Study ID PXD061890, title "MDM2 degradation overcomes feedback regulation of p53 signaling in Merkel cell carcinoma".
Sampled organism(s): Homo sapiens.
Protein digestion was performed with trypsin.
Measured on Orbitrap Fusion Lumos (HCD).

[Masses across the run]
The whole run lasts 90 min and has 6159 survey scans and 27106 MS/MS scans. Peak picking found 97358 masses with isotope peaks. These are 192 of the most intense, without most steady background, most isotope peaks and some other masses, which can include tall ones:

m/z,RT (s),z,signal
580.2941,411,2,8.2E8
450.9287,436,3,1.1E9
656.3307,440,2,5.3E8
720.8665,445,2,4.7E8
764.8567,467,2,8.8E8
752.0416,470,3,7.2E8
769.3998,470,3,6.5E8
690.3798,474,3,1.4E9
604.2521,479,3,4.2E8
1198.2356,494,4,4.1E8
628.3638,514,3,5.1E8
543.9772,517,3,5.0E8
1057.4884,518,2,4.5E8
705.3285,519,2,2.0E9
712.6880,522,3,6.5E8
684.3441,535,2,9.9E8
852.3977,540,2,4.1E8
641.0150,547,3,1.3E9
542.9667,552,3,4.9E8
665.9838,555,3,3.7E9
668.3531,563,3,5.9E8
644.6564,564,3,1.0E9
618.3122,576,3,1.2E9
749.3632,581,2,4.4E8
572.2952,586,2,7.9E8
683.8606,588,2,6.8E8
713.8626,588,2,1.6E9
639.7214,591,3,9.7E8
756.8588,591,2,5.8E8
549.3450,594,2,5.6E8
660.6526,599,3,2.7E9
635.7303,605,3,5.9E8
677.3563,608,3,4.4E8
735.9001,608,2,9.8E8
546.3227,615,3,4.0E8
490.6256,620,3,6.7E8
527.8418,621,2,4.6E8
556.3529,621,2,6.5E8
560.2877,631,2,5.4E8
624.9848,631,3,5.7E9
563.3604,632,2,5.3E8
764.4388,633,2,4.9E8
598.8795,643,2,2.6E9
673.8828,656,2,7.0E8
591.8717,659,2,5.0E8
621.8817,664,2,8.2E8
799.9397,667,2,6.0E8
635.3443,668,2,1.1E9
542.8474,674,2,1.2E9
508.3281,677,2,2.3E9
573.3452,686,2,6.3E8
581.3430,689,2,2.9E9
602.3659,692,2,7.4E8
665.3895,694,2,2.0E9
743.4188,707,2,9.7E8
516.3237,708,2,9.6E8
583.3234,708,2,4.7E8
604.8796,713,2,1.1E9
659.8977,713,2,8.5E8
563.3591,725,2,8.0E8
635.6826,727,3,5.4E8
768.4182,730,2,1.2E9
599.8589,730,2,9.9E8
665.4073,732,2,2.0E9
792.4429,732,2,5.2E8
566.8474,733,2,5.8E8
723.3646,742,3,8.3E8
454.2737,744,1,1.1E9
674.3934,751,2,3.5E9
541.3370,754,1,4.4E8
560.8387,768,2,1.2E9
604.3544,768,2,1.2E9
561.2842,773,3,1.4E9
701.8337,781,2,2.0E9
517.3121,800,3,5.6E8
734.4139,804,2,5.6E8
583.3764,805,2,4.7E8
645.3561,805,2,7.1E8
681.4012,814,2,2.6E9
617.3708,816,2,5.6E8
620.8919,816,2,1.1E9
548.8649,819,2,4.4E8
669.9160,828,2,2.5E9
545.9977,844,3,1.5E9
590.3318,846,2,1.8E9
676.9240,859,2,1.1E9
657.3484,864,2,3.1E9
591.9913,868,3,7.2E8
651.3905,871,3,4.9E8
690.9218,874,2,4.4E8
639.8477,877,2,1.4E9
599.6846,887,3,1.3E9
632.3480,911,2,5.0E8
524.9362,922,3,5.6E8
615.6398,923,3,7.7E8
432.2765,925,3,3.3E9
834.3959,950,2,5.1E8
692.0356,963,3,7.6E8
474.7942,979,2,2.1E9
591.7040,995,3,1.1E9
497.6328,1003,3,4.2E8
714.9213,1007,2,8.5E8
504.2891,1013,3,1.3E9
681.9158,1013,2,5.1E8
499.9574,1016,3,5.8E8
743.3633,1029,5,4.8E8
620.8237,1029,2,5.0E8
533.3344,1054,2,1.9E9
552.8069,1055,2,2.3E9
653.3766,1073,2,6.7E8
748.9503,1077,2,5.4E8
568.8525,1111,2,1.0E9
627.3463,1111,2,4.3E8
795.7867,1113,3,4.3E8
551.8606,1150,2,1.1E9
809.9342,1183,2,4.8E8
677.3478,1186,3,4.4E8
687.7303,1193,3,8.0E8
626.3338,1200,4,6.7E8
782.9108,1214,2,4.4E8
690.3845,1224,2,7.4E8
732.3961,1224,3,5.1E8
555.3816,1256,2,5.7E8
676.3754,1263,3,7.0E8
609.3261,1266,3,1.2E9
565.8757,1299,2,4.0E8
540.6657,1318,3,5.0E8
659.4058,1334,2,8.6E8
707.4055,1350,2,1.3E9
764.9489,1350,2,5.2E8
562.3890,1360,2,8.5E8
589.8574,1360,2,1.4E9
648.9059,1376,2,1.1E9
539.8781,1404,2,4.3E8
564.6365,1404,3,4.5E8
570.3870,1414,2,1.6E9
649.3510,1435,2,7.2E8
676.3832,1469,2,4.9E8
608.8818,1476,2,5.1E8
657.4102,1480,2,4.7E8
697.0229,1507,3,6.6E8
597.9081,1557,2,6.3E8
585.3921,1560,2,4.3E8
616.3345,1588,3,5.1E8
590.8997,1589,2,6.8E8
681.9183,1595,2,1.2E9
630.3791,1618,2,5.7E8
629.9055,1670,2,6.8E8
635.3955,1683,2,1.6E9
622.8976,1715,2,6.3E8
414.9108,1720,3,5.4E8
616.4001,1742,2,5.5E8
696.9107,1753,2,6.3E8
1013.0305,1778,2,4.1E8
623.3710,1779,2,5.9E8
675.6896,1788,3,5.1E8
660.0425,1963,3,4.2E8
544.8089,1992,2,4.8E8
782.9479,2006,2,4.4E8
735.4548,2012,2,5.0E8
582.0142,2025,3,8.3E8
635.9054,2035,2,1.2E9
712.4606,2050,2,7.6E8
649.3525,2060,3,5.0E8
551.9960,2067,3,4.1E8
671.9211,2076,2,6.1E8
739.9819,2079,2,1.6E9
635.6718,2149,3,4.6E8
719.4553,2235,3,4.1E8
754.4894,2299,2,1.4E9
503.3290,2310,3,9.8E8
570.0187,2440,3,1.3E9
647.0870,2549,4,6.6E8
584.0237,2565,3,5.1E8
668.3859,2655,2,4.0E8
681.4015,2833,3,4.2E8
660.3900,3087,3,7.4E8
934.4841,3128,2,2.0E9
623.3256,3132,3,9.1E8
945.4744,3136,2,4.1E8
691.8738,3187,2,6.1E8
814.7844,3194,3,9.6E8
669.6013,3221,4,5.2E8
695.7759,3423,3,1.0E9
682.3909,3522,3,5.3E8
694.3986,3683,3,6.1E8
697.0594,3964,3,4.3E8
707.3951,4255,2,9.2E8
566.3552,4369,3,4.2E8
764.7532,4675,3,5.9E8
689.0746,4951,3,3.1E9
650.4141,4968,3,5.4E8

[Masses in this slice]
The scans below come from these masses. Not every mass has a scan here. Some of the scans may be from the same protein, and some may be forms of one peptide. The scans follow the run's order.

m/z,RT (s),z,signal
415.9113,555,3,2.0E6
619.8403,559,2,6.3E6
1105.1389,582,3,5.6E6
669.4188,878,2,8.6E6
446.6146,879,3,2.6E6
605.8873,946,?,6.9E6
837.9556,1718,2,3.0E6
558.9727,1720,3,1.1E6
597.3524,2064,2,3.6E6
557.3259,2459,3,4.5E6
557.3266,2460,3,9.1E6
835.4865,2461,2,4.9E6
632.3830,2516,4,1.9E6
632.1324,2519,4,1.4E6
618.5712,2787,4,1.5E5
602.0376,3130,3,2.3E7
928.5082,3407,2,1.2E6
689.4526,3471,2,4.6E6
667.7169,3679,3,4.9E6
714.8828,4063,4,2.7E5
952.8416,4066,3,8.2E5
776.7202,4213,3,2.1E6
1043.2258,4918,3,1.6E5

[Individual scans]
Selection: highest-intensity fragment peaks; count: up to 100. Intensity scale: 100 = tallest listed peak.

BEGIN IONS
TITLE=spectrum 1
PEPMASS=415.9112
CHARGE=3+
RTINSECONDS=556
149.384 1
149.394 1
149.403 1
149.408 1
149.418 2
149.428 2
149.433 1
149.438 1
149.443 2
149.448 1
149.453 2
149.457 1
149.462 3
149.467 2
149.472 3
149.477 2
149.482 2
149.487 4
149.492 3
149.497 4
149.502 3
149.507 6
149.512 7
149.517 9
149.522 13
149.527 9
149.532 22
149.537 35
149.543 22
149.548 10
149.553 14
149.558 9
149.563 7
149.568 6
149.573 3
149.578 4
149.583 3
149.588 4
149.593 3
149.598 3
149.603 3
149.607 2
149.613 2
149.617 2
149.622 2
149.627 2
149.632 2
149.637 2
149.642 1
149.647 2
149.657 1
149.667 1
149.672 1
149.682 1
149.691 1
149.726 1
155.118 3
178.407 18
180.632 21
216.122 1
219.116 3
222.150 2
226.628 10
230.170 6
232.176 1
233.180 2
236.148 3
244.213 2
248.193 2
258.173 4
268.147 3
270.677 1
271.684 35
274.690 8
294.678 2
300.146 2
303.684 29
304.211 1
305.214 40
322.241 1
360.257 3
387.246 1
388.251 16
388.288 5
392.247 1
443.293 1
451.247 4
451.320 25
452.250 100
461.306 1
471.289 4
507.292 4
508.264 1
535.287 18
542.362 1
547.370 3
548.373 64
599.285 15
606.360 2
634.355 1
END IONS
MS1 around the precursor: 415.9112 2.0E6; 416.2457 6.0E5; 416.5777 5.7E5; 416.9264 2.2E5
Candidate sequences:
1. [Acetyl]-MPAVASVPK[TMTpro] - 0.80
Peaks accounted for: y2++ (274.69); intact tag (305.21); y1 (451.32); y2 (548.37); b6 (599.29)

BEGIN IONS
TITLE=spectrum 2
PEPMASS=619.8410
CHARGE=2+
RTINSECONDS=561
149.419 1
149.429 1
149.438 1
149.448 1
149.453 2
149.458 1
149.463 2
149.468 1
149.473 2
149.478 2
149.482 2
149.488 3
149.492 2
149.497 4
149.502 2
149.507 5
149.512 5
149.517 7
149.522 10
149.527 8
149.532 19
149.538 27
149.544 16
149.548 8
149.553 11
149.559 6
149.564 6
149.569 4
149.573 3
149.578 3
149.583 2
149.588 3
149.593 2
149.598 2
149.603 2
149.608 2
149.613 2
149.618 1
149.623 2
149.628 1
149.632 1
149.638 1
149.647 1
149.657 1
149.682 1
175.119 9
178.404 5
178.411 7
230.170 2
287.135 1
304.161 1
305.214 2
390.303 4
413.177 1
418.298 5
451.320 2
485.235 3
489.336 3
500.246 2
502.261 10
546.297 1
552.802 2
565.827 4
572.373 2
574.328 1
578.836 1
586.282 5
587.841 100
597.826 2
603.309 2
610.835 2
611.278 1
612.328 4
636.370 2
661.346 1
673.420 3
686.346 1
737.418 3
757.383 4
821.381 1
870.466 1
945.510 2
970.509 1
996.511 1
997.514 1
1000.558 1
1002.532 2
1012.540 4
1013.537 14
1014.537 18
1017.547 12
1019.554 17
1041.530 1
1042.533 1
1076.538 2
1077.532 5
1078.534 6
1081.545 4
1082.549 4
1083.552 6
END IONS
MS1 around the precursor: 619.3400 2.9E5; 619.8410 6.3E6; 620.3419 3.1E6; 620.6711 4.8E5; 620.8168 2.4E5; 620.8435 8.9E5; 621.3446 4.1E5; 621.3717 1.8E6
Candidate sequences:
1. [TMTpro]-LAM[Oxidation]TPTER - 0.75
Peaks accounted for: y1 (175.12); y2-NH3 (287.14); y2 (304.16); intact tag (305.21); a1 (390.30); b1 (418.30); y4-NH3 (485.24); b2 (489.34); y4 (502.26); b3-CH4SO (572.37); y5-NH3 (586.28); prec-CH4SO++ (587.84); y5 (603.31); prec-H2O++ (610.84); b3 (636.37); b4-CH4SO (673.42); y6-CH4SO (686.35); b4 (737.42); y7-CH4SO (757.38); y7 (821.38); b7-CH4SO (1000.56)

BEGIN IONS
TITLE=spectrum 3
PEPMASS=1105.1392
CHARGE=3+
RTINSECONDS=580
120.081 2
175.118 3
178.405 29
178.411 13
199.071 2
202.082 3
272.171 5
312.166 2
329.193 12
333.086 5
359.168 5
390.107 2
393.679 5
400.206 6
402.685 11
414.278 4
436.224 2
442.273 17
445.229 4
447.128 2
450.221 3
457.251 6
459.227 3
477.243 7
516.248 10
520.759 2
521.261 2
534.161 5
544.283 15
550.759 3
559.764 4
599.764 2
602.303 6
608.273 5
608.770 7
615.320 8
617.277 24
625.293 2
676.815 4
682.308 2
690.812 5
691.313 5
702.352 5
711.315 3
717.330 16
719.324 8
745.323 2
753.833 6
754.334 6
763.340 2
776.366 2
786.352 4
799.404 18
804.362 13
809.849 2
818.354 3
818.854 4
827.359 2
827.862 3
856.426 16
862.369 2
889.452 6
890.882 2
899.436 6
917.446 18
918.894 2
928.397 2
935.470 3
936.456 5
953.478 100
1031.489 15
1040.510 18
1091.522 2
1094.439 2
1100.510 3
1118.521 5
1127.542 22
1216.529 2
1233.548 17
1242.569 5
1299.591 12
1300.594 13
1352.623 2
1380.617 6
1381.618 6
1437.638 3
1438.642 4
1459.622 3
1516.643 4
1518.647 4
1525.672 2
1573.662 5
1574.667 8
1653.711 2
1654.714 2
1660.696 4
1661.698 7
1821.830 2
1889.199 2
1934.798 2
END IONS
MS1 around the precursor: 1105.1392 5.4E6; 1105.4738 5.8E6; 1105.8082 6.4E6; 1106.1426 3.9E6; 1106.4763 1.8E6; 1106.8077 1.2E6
Candidate sequences:
1. [TMTpro]-HC[Carbamidomethyl]DSINSDFGSESGGC[Carbamidomethyl]GDSSPGPSASQGPR - 0.99
Peaks accounted for: imm F (120.08); y1 (175.12); internal-NS (202.08); y2 (272.17); y3-NH3 (312.17); y3 (329.19); internal-C[Carbamidomethyl]GD (333.09); b3++ (359.17); internal-GC[Carbamidomethyl]GD (390.11); b4-H2O++ (393.68); y8++ (400.21); b4++ (402.69); a1 (414.28); b1 (442.27); b5-H2O++ (450.22); y4 (457.25); b5++ (459.23); y10++ (477.24); b6++ (516.25); y11++ (520.76); y11++ isotope (521.26); y5 (544.28); b7-H2O++ (550.76); b7++ (559.76); b2 (602.30); b8-H2O++ (608.27); b8-NH3++ (608.77); y6 (615.32); b8++ (617.28); b9++ (690.81); b9++ isotope (691.31); y7 (702.35); b3 (717.33); b10++ (719.32); b11-H2O++ (753.83); b11-H2O++ isotope (754.33); a4 (776.37); b4-H2O (786.35); y8 (799.40); b4 (804.36); b12-H2O++ (818.35); b12-H2O++ isotope (818.85); b12++ (827.36); b12++ isotope (827.86); y9 (856.43); b13-NH3++ (862.37); a5 (889.45); b5-H2O (899.44); b5 (917.45); b15-H2O++ (918.89); y10-H2O (935.47); y10-NH3 (936.46); y10 (953.48); b6 (1031.49); y11 (1040.51); b7-H2O (1100.51); b7 (1118.52); y12 (1127.54); b8-NH3 (1216.53); b8 (1233.55); y13 (1242.57); y14 (1299.59); y14 isotope (1300.59); a9 (1352.62); b9 (1380.62); b9 isotope (1381.62); b10 (1437.64); b10 isotope (1438.64); y15 (1459.62); y16 (1516.64); y17 (1573.66); y17 isotope (1574.67); b12 (1653.71); b12 isotope (1654.71); y18 (1660.70); y18 isotope (1661.70)

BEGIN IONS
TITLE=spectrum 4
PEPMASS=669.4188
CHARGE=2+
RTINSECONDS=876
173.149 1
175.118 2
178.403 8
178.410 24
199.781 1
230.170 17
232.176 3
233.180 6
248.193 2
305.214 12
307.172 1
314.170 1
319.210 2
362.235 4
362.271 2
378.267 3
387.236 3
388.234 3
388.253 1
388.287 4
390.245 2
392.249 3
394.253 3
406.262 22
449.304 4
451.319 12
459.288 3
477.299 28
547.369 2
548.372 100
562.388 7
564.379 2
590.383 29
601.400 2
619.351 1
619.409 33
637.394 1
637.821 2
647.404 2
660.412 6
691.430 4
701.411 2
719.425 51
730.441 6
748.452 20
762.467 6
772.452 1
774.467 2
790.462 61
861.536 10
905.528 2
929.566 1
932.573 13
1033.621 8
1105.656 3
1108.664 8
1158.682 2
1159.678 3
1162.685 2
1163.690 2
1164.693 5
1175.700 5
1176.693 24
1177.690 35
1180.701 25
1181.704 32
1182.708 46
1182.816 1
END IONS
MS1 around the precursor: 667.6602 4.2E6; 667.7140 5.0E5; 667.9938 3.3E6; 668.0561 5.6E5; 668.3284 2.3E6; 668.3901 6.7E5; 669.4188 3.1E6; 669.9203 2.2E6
Candidate sequences:
1. [TMTpro]-TAIEAPK[TMTpro] - 0.99
Peaks accounted for: intact tag (305.21); internal-AIE (314.17); a1 (378.27); b1 (406.26); a2 (449.30); y1 (451.32); b2-H2O (459.29); b2 (477.30); y2 (548.37); a3 (562.39); b3 (590.38); y3-H2O (601.40); y3 (619.41); prec-H2O++ (660.41); a4 (691.43); b4-H2O (701.41); b4 (719.43); y4-H2O (730.44); y4 (748.45); a5 (762.47); b5-H2O (772.45); b5 (790.46); y5 (861.54); y6 (932.57)

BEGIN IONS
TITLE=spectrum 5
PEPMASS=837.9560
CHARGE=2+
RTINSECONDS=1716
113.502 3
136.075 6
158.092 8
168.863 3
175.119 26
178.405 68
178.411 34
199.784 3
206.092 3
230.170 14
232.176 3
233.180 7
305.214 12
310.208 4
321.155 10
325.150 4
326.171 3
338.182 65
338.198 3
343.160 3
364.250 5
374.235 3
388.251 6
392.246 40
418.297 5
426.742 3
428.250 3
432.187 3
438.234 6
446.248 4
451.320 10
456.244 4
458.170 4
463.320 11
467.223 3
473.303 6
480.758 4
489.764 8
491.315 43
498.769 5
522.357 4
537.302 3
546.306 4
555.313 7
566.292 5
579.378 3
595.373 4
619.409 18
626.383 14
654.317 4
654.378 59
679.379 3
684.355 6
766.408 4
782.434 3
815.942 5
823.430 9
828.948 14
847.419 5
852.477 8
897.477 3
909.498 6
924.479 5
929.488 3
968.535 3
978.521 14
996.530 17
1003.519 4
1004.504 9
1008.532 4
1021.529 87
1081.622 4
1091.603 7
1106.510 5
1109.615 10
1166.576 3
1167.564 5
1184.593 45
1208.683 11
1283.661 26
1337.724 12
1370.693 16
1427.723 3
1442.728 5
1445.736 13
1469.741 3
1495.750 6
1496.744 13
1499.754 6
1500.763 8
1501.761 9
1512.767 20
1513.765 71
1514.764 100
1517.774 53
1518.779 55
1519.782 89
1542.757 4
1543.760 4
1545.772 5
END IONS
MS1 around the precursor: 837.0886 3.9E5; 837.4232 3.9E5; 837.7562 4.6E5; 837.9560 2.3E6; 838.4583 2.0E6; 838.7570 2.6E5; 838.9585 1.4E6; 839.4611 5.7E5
Candidate sequences:
1. [TMTpro]-SEITNFIVEYR - 0.99
Peaks accounted for: imm Y (136.08); y1-NH3 (158.09); y1 (175.12); intact tag (305.21); y2-NH3 (321.16); y2 (338.18); a1 (364.25); b1 (392.25); y3 (467.22); y4 (566.29); y5 (679.38); prec-H2O++ (828.95); a6 (968.54); b6-H2O (978.52); b6 (996.53); a7 (1081.62); b7-H2O (1091.60); b7 (1109.62); b8 (1208.68); y10 (1283.66); b9 (1337.72)

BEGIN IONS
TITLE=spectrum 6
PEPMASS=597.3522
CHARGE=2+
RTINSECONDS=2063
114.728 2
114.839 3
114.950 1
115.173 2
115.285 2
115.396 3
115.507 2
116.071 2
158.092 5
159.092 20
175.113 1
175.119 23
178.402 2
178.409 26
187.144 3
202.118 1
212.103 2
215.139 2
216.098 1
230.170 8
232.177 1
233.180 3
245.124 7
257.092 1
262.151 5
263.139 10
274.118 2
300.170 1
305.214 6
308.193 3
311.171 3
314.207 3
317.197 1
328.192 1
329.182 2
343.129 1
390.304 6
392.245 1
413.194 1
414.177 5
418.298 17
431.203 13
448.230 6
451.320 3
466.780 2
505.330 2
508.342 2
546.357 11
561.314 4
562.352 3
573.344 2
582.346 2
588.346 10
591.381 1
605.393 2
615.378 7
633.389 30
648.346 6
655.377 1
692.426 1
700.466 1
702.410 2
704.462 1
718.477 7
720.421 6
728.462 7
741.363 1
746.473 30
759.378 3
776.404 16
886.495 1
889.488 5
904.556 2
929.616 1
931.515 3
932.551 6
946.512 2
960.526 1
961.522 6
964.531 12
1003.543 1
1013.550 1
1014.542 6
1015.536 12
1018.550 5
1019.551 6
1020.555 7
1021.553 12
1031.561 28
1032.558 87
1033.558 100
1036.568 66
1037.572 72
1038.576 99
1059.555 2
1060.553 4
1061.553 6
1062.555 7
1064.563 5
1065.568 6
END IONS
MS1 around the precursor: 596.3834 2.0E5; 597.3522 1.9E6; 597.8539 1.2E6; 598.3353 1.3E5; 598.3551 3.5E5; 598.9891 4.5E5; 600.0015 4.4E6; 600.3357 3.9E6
Candidate sequences:
1. [TMTpro]-IQSIWSR - 0.99
Peaks accounted for: y1-NH3 (158.09); imm W (159.09); y1 (175.12); y2-NH3 (245.12); y2 (262.15); intact tag (305.21); internal-QSI-H2O (311.17); internal-QSI (329.18); a1 (390.30); b1 (418.30); y3-NH3 (431.20); y3 (448.23); b2 (546.36); y4 (561.31); prec-H2O++ (588.35); a3 (605.39); b3-H2O (615.38); b3 (633.39); y5 (648.35); a4 (718.48); b4-H2O (728.46); b4 (746.47); y6-NH3 (759.38); y6 (776.40); a5 (904.56); b5 (932.55)

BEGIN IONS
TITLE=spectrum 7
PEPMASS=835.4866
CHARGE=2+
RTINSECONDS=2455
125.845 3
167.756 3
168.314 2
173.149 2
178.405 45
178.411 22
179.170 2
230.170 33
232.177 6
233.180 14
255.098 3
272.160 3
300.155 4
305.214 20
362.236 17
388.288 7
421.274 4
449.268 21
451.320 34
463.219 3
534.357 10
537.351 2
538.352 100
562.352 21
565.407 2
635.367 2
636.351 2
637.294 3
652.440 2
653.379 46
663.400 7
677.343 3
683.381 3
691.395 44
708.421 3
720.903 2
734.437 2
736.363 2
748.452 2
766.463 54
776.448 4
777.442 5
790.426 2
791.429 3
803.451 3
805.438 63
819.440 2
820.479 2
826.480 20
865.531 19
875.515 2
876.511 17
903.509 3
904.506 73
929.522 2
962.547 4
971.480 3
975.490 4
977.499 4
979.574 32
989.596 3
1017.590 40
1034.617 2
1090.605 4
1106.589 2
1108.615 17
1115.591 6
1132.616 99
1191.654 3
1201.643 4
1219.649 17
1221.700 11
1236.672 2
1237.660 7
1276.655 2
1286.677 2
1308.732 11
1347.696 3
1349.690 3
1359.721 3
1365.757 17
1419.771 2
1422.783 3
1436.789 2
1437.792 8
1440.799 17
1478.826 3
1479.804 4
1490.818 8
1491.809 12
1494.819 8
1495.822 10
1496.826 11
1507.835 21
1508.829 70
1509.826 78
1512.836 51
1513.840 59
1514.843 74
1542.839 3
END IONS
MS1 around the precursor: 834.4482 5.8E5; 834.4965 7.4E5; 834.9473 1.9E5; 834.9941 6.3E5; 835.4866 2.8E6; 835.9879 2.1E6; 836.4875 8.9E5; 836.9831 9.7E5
Candidate sequences:
1. [TMTpro]-GSLENVLDSK[TMTpro] - 0.99
Peaks accounted for: intact tag (305.21); b1 (362.24); a2 (421.27); b2 (449.27); y1 (451.32); a3 (534.36); y2 (538.35); b3 (562.35); y3-H2O (635.37); y3-NH3 (636.35); y3 (653.38); a4 (663.40); b4 (691.40); y4-H2O (748.45); y4 (766.46); a5 (777.44); b5 (805.44); prec-H2O++ (826.48); y5 (865.53); a6 (876.51); b6 (904.51); y6-NH3 (962.55); y6 (979.57); a7 (989.60); b7 (1017.59); y7-H2O (1090.61); y7 (1108.62); b8-NH3 (1115.59); b8 (1132.62); a9 (1191.65); b9-H2O (1201.64); b9 (1219.65); y8 (1221.70); y9 (1308.73)

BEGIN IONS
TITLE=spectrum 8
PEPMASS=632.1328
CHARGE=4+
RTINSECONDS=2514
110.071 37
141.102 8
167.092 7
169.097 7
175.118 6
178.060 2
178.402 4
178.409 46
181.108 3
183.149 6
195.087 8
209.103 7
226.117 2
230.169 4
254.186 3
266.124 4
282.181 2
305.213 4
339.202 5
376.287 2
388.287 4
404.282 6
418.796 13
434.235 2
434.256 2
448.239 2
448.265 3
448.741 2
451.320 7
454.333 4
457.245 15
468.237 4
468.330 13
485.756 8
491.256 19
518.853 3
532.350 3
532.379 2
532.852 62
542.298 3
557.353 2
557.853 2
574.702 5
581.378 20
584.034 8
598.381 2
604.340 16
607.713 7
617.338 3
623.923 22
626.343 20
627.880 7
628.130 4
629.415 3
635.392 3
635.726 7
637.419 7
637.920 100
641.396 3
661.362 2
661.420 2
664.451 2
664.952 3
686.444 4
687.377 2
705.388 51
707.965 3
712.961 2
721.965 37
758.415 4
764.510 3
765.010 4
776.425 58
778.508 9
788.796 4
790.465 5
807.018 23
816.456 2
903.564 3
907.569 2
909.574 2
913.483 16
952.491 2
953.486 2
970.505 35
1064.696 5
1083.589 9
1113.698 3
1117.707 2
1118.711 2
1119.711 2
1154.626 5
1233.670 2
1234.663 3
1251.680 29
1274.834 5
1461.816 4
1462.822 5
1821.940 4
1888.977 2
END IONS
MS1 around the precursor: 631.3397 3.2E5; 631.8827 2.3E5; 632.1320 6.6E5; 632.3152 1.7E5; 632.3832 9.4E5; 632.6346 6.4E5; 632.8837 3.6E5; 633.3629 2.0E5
Candidate sequences:
1. [TMTpro]-VK[TMTpro]VEPIPAIGHATLGTASR - 0.99
Peaks accounted for: imm H (110.07); internal-PA-CO (141.10); internal-GH-CO (167.09); internal-PA (169.10); y1 (175.12); internal-HA-CO (181.11); internal-GH (195.09); internal-HA (209.10); internal-GHA (266.12); internal-IPA (282.18); intact tag (305.21); internal-PAIG (339.20); a1 (376.29); b1 (404.28); b2++ (418.80); y4 (434.24); y9-H2O++ (448.24); y9-H2O++ isotope (448.74); y9++ (457.25); b3++ (468.33); y10++ (485.76); y5 (491.26); internal-K[TMTpro]V (532.38); b4++ (532.85); y11++ (542.30); b5++ (581.38); b11+++ (584.03); y6 (604.34); b12+++ (607.71); y13-H2O++ (617.34); y13++ (626.34); prec-NH3++++ (627.88); prec-NH3++++ isotope (628.13); b6++ (637.92); b13+++ (641.40); internal-K[TMTpro]VE (661.42); b7++ (686.44); y7-H2O (687.38); y7 (705.39); b8-H2O++ (712.96); b8++ (721.97); y8-H2O (758.42); y8 (776.43); b9++ (778.51); b10++ (807.02); y9 (913.48); y10-H2O (952.49); y10-NH3 (953.49); y10 (970.51); b4 (1064.70); y11 (1083.59); y12 (1154.63); y13-H2O (1233.67); y13-NH3 (1234.66); y13 (1251.68); b6 (1274.83); y15 (1461.82); y15 isotope (1462.82)

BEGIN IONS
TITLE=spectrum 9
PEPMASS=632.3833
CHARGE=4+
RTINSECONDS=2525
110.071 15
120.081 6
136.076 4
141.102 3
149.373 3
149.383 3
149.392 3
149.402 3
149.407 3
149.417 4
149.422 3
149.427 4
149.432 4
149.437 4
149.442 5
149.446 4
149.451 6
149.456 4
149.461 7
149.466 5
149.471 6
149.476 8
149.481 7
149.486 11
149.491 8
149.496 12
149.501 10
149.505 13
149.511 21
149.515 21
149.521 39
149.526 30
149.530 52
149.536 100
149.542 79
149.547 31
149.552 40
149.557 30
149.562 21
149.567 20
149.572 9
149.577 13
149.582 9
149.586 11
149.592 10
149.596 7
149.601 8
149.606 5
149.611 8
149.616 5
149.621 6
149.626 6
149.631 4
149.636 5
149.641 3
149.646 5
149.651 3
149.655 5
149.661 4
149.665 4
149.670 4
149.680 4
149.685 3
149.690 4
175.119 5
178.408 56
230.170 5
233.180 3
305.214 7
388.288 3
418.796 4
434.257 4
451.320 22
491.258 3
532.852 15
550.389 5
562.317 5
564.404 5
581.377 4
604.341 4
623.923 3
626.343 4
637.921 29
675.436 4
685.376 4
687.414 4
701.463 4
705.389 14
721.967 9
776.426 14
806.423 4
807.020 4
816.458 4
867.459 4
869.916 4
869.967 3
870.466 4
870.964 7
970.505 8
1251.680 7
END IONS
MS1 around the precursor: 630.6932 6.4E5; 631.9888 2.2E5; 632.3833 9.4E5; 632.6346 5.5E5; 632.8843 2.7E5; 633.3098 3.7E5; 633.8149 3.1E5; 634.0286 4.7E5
Candidate sequences:
1. [TMTpro]-VK[TMTpro]VEPIPAIGHATLGTASR at M+1 - 0.90
Peaks accounted for: imm H (110.07); y1 (175.12); intact tag (305.21); b2++ (418.80); y5 (491.26); b4++ (532.85); b5++ (581.38); y6 (604.34); y13++ (626.34); b6++ (637.92); y7 (705.39); b8++ (721.97); y8 (776.43); b10++ (807.02); y10 (970.51); y13 (1251.68)

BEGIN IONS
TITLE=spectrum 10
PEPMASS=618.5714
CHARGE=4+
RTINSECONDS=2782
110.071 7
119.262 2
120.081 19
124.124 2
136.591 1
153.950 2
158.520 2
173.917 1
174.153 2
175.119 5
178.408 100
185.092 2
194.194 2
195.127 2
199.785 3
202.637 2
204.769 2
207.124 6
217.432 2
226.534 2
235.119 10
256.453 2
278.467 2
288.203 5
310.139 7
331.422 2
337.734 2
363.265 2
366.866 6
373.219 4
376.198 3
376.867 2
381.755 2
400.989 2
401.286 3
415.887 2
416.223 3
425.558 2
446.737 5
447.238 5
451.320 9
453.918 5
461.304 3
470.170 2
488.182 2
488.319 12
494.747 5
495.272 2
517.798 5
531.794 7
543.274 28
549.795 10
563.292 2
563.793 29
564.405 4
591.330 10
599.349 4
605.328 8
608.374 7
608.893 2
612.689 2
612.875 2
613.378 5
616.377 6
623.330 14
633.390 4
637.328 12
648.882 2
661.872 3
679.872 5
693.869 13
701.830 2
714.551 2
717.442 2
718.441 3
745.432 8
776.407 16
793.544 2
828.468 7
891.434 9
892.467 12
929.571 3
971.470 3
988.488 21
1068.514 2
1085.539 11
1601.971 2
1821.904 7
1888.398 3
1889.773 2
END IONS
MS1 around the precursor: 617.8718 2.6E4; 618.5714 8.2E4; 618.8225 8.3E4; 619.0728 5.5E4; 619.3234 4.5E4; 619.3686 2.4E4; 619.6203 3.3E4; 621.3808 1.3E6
Candidate sequences:
1. [TMTpro]-GVFHM[Oxidation]PHFIPPDC[Carbamidomethyl]QSLLR - 0.99
Peaks accounted for: imm H (110.07); imm F (120.08); y1 (175.12); internal-PH-CO (207.12); internal-PH (235.12); y2 (288.20); internal-PPD (310.14); b4++ (373.22); b7+++ (376.20); y3 (401.29); b5++ (446.74); b5++ isotope (447.24); b2 (461.30); internal-PPDC[Carbamidomethyl] (470.17); y4 (488.32); y8++ (494.75); internal-PHFI (495.27); y9++ (543.27); b7++ (563.79); y5-NH3 (599.35); b3 (608.37); y5 (616.38); b8++ (637.33); b9++ (693.87); b4 (745.43); y6 (776.41); b5-CH4SO (828.47); y7 (891.43); b5 (892.47); y8-NH3 (971.47); y8 (988.49); y9-NH3 (1068.51); y9 (1085.54)

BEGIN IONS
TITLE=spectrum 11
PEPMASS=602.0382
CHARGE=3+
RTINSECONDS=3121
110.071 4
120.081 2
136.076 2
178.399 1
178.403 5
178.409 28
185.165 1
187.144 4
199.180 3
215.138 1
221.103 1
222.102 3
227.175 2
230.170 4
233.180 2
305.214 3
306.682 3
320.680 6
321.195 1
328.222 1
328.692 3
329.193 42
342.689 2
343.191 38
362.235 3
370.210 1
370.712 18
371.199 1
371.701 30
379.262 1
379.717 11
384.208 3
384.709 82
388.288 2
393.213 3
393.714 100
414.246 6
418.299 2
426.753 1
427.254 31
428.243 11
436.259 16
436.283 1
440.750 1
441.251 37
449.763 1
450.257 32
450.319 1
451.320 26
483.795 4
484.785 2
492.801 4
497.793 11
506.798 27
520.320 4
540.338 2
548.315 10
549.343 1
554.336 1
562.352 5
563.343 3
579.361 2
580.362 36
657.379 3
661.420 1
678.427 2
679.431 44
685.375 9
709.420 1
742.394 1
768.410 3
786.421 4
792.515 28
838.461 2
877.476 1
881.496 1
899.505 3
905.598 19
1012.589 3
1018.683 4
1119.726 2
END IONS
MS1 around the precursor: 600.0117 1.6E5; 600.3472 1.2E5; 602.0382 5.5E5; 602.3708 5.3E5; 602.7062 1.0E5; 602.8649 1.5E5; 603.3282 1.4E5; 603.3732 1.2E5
Candidate sequences:
1. [TMTpro]-GWHTILIVEK[TMTpro] - 0.99
Peaks accounted for: imm H (110.07); internal-TI-CO (187.14); internal-IL-CO (199.18); internal-TI (215.14); internal-IL (227.18); intact tag (305.21); internal-TIL (328.22); b3++ (343.19); b1 (362.24); b4-H2O++ (384.71); b4++ (393.71); b5-H2O++ (441.25); b5++ (450.26); y1 (451.32); b6-H2O++ (497.79); b6++ (506.80); a2 (520.32); b2 (548.32); b7-H2O++ (554.34); y2-H2O (562.35); b7++ (563.34); y2 (580.36); a3 (657.38); y3-H2O (661.42); y3 (679.43); b3 (685.38); b4-H2O (768.41); b4 (786.42); y4 (792.52); b5-H2O (881.50); b5 (899.51); y5 (905.60); b6 (1012.59); y6 (1018.68); y7 (1119.73)

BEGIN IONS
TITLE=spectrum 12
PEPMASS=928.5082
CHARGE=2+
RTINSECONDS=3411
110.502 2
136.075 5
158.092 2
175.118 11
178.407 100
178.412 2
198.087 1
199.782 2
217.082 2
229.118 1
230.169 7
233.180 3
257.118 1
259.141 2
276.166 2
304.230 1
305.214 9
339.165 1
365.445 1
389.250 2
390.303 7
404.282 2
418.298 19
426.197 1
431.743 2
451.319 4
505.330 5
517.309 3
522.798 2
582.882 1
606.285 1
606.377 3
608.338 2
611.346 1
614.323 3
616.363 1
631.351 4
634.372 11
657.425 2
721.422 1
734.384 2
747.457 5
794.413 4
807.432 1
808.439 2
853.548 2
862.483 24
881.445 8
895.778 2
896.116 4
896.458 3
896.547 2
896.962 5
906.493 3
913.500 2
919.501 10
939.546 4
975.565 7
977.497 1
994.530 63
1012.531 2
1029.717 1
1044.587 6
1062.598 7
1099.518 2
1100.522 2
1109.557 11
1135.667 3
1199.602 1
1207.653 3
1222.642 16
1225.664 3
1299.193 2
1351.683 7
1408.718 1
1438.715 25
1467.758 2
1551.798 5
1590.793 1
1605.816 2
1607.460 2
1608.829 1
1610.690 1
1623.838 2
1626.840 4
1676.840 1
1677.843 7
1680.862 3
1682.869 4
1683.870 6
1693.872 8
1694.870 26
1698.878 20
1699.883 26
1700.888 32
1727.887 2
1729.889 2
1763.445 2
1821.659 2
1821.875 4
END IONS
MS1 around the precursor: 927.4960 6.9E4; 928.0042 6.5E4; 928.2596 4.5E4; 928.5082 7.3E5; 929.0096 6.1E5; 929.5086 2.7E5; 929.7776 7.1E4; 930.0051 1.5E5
Candidate sequences:
1. [TMTpro]-LSELDLSYNQLTR - 0.99
Peaks accounted for: imm Y (136.08); y1-NH3 (158.09); y1 (175.12); internal-SE (217.08); internal-LD (229.12); y2-NH3 (259.14); y2 (276.17); intact tag (305.21); y3 (389.25); a1 (390.30); b1 (418.30); b2 (505.33); y4 (517.31); a3 (606.38); y5-NH3 (614.32); b3-H2O (616.36); y5 (631.35); b3 (634.37); b4 (747.46); y6 (794.41); b5 (862.48); y7 (881.45); prec-H2O++ (919.50); b6 (975.57); y8-NH3 (977.50); y8 (994.53); b7-H2O (1044.59); b7 (1062.60); y9 (1109.56); b8-H2O (1207.65); y10 (1222.64); b8 (1225.66); y11 (1351.68); y12 (1438.72); b10 (1467.76)

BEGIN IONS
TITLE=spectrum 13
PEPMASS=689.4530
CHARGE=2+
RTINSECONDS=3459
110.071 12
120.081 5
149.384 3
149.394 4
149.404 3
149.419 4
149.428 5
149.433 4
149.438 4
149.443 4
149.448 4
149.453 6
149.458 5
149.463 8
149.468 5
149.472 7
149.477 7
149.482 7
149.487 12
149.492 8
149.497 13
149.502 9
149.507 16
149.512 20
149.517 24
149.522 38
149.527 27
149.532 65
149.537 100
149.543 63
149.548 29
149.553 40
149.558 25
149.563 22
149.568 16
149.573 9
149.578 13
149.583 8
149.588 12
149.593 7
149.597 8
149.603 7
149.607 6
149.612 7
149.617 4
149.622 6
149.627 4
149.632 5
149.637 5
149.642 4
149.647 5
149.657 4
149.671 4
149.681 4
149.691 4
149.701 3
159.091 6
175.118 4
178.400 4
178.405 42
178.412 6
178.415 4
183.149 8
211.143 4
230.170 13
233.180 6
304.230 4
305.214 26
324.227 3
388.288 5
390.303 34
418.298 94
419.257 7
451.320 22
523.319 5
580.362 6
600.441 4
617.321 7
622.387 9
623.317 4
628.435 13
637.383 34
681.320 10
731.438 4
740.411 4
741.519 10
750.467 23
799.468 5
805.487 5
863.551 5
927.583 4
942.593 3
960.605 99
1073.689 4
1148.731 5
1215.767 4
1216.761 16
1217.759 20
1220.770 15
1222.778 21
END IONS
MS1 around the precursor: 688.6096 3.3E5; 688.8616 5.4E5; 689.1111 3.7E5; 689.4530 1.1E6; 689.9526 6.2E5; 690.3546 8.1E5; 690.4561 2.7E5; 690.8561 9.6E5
Candidate sequences:
1. [TMTpro]-LPLLGEK[TMTpro] - 0.60
2. [TMTpro]-LPILGEK[TMTpro] - 0.30
3. [TMTpro]-IPLIGEK[TMTpro] - 0.05
Leucine and isoleucine cannot be told apart here.
Peaks accounted for (top candidate): intact tag (305.21); internal-PLL (324.23); a1 (390.30); b1 (418.30); y1 (451.32); y2 (580.36); a3 (600.44); b3 (628.44); y3 (637.38); b4 (741.52); y4 (750.47); y5 (863.55); b6 (927.58); y6-H2O (942.59); y6 (960.61)

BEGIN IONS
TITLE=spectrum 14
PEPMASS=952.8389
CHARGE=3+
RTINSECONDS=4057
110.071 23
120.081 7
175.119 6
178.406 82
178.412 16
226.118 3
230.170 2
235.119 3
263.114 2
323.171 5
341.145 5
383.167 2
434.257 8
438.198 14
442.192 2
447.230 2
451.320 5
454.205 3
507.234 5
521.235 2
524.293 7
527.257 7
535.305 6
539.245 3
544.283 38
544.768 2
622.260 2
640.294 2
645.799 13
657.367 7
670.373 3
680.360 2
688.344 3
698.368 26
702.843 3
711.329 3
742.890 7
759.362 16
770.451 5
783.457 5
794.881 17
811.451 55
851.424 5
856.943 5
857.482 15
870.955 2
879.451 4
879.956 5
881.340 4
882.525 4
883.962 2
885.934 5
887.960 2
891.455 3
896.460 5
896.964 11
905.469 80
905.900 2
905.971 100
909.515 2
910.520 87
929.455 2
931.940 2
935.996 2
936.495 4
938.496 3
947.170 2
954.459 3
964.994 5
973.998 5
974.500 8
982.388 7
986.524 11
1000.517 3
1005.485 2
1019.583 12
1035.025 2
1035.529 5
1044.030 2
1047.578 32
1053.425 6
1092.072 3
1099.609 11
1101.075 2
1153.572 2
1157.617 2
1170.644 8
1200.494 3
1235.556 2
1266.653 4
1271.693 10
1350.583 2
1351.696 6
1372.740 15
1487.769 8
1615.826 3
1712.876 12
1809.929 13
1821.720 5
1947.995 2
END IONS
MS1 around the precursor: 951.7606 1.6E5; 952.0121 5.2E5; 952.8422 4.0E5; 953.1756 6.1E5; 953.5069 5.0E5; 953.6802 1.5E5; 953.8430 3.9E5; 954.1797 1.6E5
Candidate sequences:
1. [TMTpro]-ETYLVHPPQDTTALESLIPSANR - 0.99
Peaks accounted for: imm H (110.07); y1 (175.12); internal-PQ (226.12); internal-HP (235.12); internal-PPQ (323.17); internal-PQD (341.15); b1 (434.26); internal-PPQD (438.20); internal-PQDT (442.19); y4 (447.23); b6++ (524.29); y5-NH3 (527.26); b2 (535.31); internal-PPQDT (539.25); y5 (544.28); internal-PPQDTT (640.29); y6 (657.37); a3 (670.37); b3-H2O (680.36); b3 (698.37); b10++ (742.89); y7 (770.45); a4 (783.46); b4 (811.45); y16++ (856.94); y8 (857.48); b13++ (879.45); b13++ isotope (879.96); a5 (882.53); y17-H2O++ (896.46); y17-NH3++ (896.96); y17++ (905.47); y17++ isotope (905.97); b5 (910.52); b14++ (936.00); b14++ isotope (936.50); prec-NH3+++ (947.17); y18-H2O++ (964.99); y18++ (974.00); y18++ isotope (974.50); y9 (986.52); b15++ (1000.52); a6 (1019.58); b16-H2O++ (1035.03); b16-NH3++ (1035.53); b16++ (1044.03); b6 (1047.58); y10 (1099.61); y11 (1170.64); y12 (1271.69); y13 (1372.74); y14 (1487.77); y15 (1615.83); y16 (1712.88); y17 (1809.93)

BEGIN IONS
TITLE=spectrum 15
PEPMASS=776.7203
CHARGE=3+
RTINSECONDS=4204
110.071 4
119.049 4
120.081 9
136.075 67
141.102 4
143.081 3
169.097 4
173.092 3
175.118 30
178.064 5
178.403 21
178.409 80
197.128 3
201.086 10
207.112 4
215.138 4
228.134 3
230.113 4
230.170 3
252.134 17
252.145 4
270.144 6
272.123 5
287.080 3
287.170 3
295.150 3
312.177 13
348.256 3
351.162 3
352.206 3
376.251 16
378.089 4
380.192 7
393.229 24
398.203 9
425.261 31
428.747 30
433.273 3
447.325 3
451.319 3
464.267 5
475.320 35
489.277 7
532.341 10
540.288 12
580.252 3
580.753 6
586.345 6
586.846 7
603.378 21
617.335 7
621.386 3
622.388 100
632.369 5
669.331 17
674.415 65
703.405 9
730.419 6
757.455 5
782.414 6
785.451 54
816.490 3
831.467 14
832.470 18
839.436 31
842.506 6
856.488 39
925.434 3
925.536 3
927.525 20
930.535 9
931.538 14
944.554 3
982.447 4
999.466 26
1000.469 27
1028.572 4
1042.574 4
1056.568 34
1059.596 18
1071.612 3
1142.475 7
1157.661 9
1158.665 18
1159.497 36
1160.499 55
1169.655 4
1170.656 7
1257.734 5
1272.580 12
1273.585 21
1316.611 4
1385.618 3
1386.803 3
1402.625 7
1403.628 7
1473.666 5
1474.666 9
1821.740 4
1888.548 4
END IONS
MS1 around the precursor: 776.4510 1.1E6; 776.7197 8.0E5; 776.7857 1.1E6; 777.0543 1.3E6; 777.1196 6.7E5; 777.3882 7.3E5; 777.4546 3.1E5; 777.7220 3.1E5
Candidate sequences:
1. [TMTpro]-AVFYAAEIC[Carbamidomethyl]C[Carbamidomethyl]GLEDLHR - 0.99
Peaks accounted for: imm H (110.07); imm F (120.08); imm Y (136.08); internal-AA (143.08); internal-AE-CO (173.09); y1 (175.12); internal-AE (201.09); internal-AAE (272.12); y2-NH3 (295.15); y2 (312.18); a1 (348.26); b1 (376.25); internal-C[Carbamidomethyl]C[Carbamidomethyl]G (378.09); y3 (425.26); a2 (447.33); b2 (475.32); y4 (540.29); y9++ (580.25); b3 (622.39); y5 (669.33); a4 (757.46); y6 (782.41); b4 (785.45); y7 (839.44); b5 (856.49); b6 (927.53); y8-NH3 (982.45); y8 (999.47); y8 isotope (1000.47); a7 (1028.57); b7 (1056.57); y9-NH3 (1142.48); y9 (1159.50); b8 (1169.66); y10 (1272.58)

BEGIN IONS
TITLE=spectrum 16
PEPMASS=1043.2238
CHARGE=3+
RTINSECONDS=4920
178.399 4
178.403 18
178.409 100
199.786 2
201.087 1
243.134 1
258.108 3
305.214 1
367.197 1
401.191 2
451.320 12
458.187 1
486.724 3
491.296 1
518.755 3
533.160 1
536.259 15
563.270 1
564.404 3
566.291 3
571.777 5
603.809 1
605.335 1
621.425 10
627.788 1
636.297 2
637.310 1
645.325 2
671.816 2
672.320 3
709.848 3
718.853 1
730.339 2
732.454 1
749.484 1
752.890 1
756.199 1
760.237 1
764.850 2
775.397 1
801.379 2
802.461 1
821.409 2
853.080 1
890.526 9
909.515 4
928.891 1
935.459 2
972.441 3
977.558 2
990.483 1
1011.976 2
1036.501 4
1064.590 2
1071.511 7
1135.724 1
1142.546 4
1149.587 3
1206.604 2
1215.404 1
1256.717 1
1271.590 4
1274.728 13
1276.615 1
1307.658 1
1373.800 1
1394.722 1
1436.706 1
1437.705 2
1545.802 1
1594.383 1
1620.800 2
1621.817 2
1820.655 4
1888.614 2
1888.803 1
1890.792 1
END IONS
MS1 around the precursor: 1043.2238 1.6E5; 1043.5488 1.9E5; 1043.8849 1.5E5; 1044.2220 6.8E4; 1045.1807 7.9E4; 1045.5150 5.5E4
Candidate sequences:
1. [TMTpro]-M[Oxidation]DYAGNVAEAEGLLVPLSSPGDGLK[TMTpro] - 0.99
Peaks accounted for: internal-AEG (258.11); intact tag (305.21); y1 (451.32); y2 (564.40); y3 (621.43); b3 (730.34); b4 (801.38); y6 (890.53); b6 (972.44); y7 (977.56); y8 (1064.59); b7 (1071.51); b8 (1142.55); y10-H2O (1256.72); b9 (1271.59); y10 (1274.73); y11 (1373.80)

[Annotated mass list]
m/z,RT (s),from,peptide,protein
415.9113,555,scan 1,[Acetyl]-MPAVASVPK[TMTpro] (uncertain),"USP8, if the peptide is right"
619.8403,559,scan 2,[TMTpro]-LAM[Oxidation]TPTER (uncertain),"NEK9, if the peptide is right"
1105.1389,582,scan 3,[TMTpro]-HC[Carbamidomethyl]DSINSDFGSESGGC[Carbamidomethyl]GDSSPGPSASQGPR,NEK9
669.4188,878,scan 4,[TMTpro]-TAIEAPK[TMTpro],NDUFS2
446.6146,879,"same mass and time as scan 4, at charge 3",[TMTpro]-TAIEAPK[TMTpro],NDUFS2
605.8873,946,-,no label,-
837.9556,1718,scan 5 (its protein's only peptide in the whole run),[TMTpro]-SEITNFIVEYR,TTN (rests on one peptide)
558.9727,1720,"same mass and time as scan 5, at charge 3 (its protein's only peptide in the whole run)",[TMTpro]-SEITNFIVEYR,TTN (rests on one peptide)
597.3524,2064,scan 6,[TMTpro]-IQSIWSR,HDAC5 (or a close relative)
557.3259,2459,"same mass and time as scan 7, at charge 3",[TMTpro]-GSLENVLDSK[TMTpro],USP8
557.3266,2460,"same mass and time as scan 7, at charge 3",[TMTpro]-GSLENVLDSK[TMTpro],USP8
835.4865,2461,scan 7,[TMTpro]-GSLENVLDSK[TMTpro],USP8
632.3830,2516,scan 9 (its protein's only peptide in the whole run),[TMTpro]-VK[TMTpro]VEPIPAIGHATLGTASR at M+1,FOXK2 (rests on one peptide)
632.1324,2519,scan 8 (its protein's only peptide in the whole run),[TMTpro]-VK[TMTpro]VEPIPAIGHATLGTASR,FOXK2 (rests on one peptide)
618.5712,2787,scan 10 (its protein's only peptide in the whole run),[TMTpro]-GVFHM[Oxidation]PHFIPPDC[Carbamidomethyl]QSLLR,BRSK2 (or a close relative) (rests on one peptide)
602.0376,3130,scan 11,[TMTpro]-GWHTILIVEK[TMTpro],NEK9
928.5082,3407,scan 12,[TMTpro]-LSELDLSYNQLTR,LRIG2
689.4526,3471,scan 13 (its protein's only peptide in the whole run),[TMTpro]-LPLLGEK[TMTpro] (I or L uncertain),ACACB (or a close relative) (rests on one peptide)
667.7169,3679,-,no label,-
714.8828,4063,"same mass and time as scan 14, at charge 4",[TMTpro]-ETYLVHPPQDTTALESLIPSANR,LRIG2
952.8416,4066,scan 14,[TMTpro]-ETYLVHPPQDTTALESLIPSANR,LRIG2
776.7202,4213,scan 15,[TMTpro]-AVFYAAEIC[Carbamidomethyl]C[Carbamidomethyl]GLEDLHR,GRK6
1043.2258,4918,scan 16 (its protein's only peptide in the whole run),[TMTpro]-M[Oxidation]DYAGNVAEAEGLLVPLSSPGDGLK[TMTpro],BCORL1 (rests on one peptide)

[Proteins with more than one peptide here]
- Scans 3 and 11: 2 peptides of Serine/threonine-protein kinase Nek9 (NEK9, Q8TD19). These scans cover residues 10-39 and 717-726 of its 979 residues. Scan 2 may belong here too.
- Scans 12 and 14: 2 peptides of Leucine-rich repeats and immunoglobulin-like domains protein 2 (LRIG2, O94898). These scans cover residues 313-325 and 944-966 of its 1065 residues.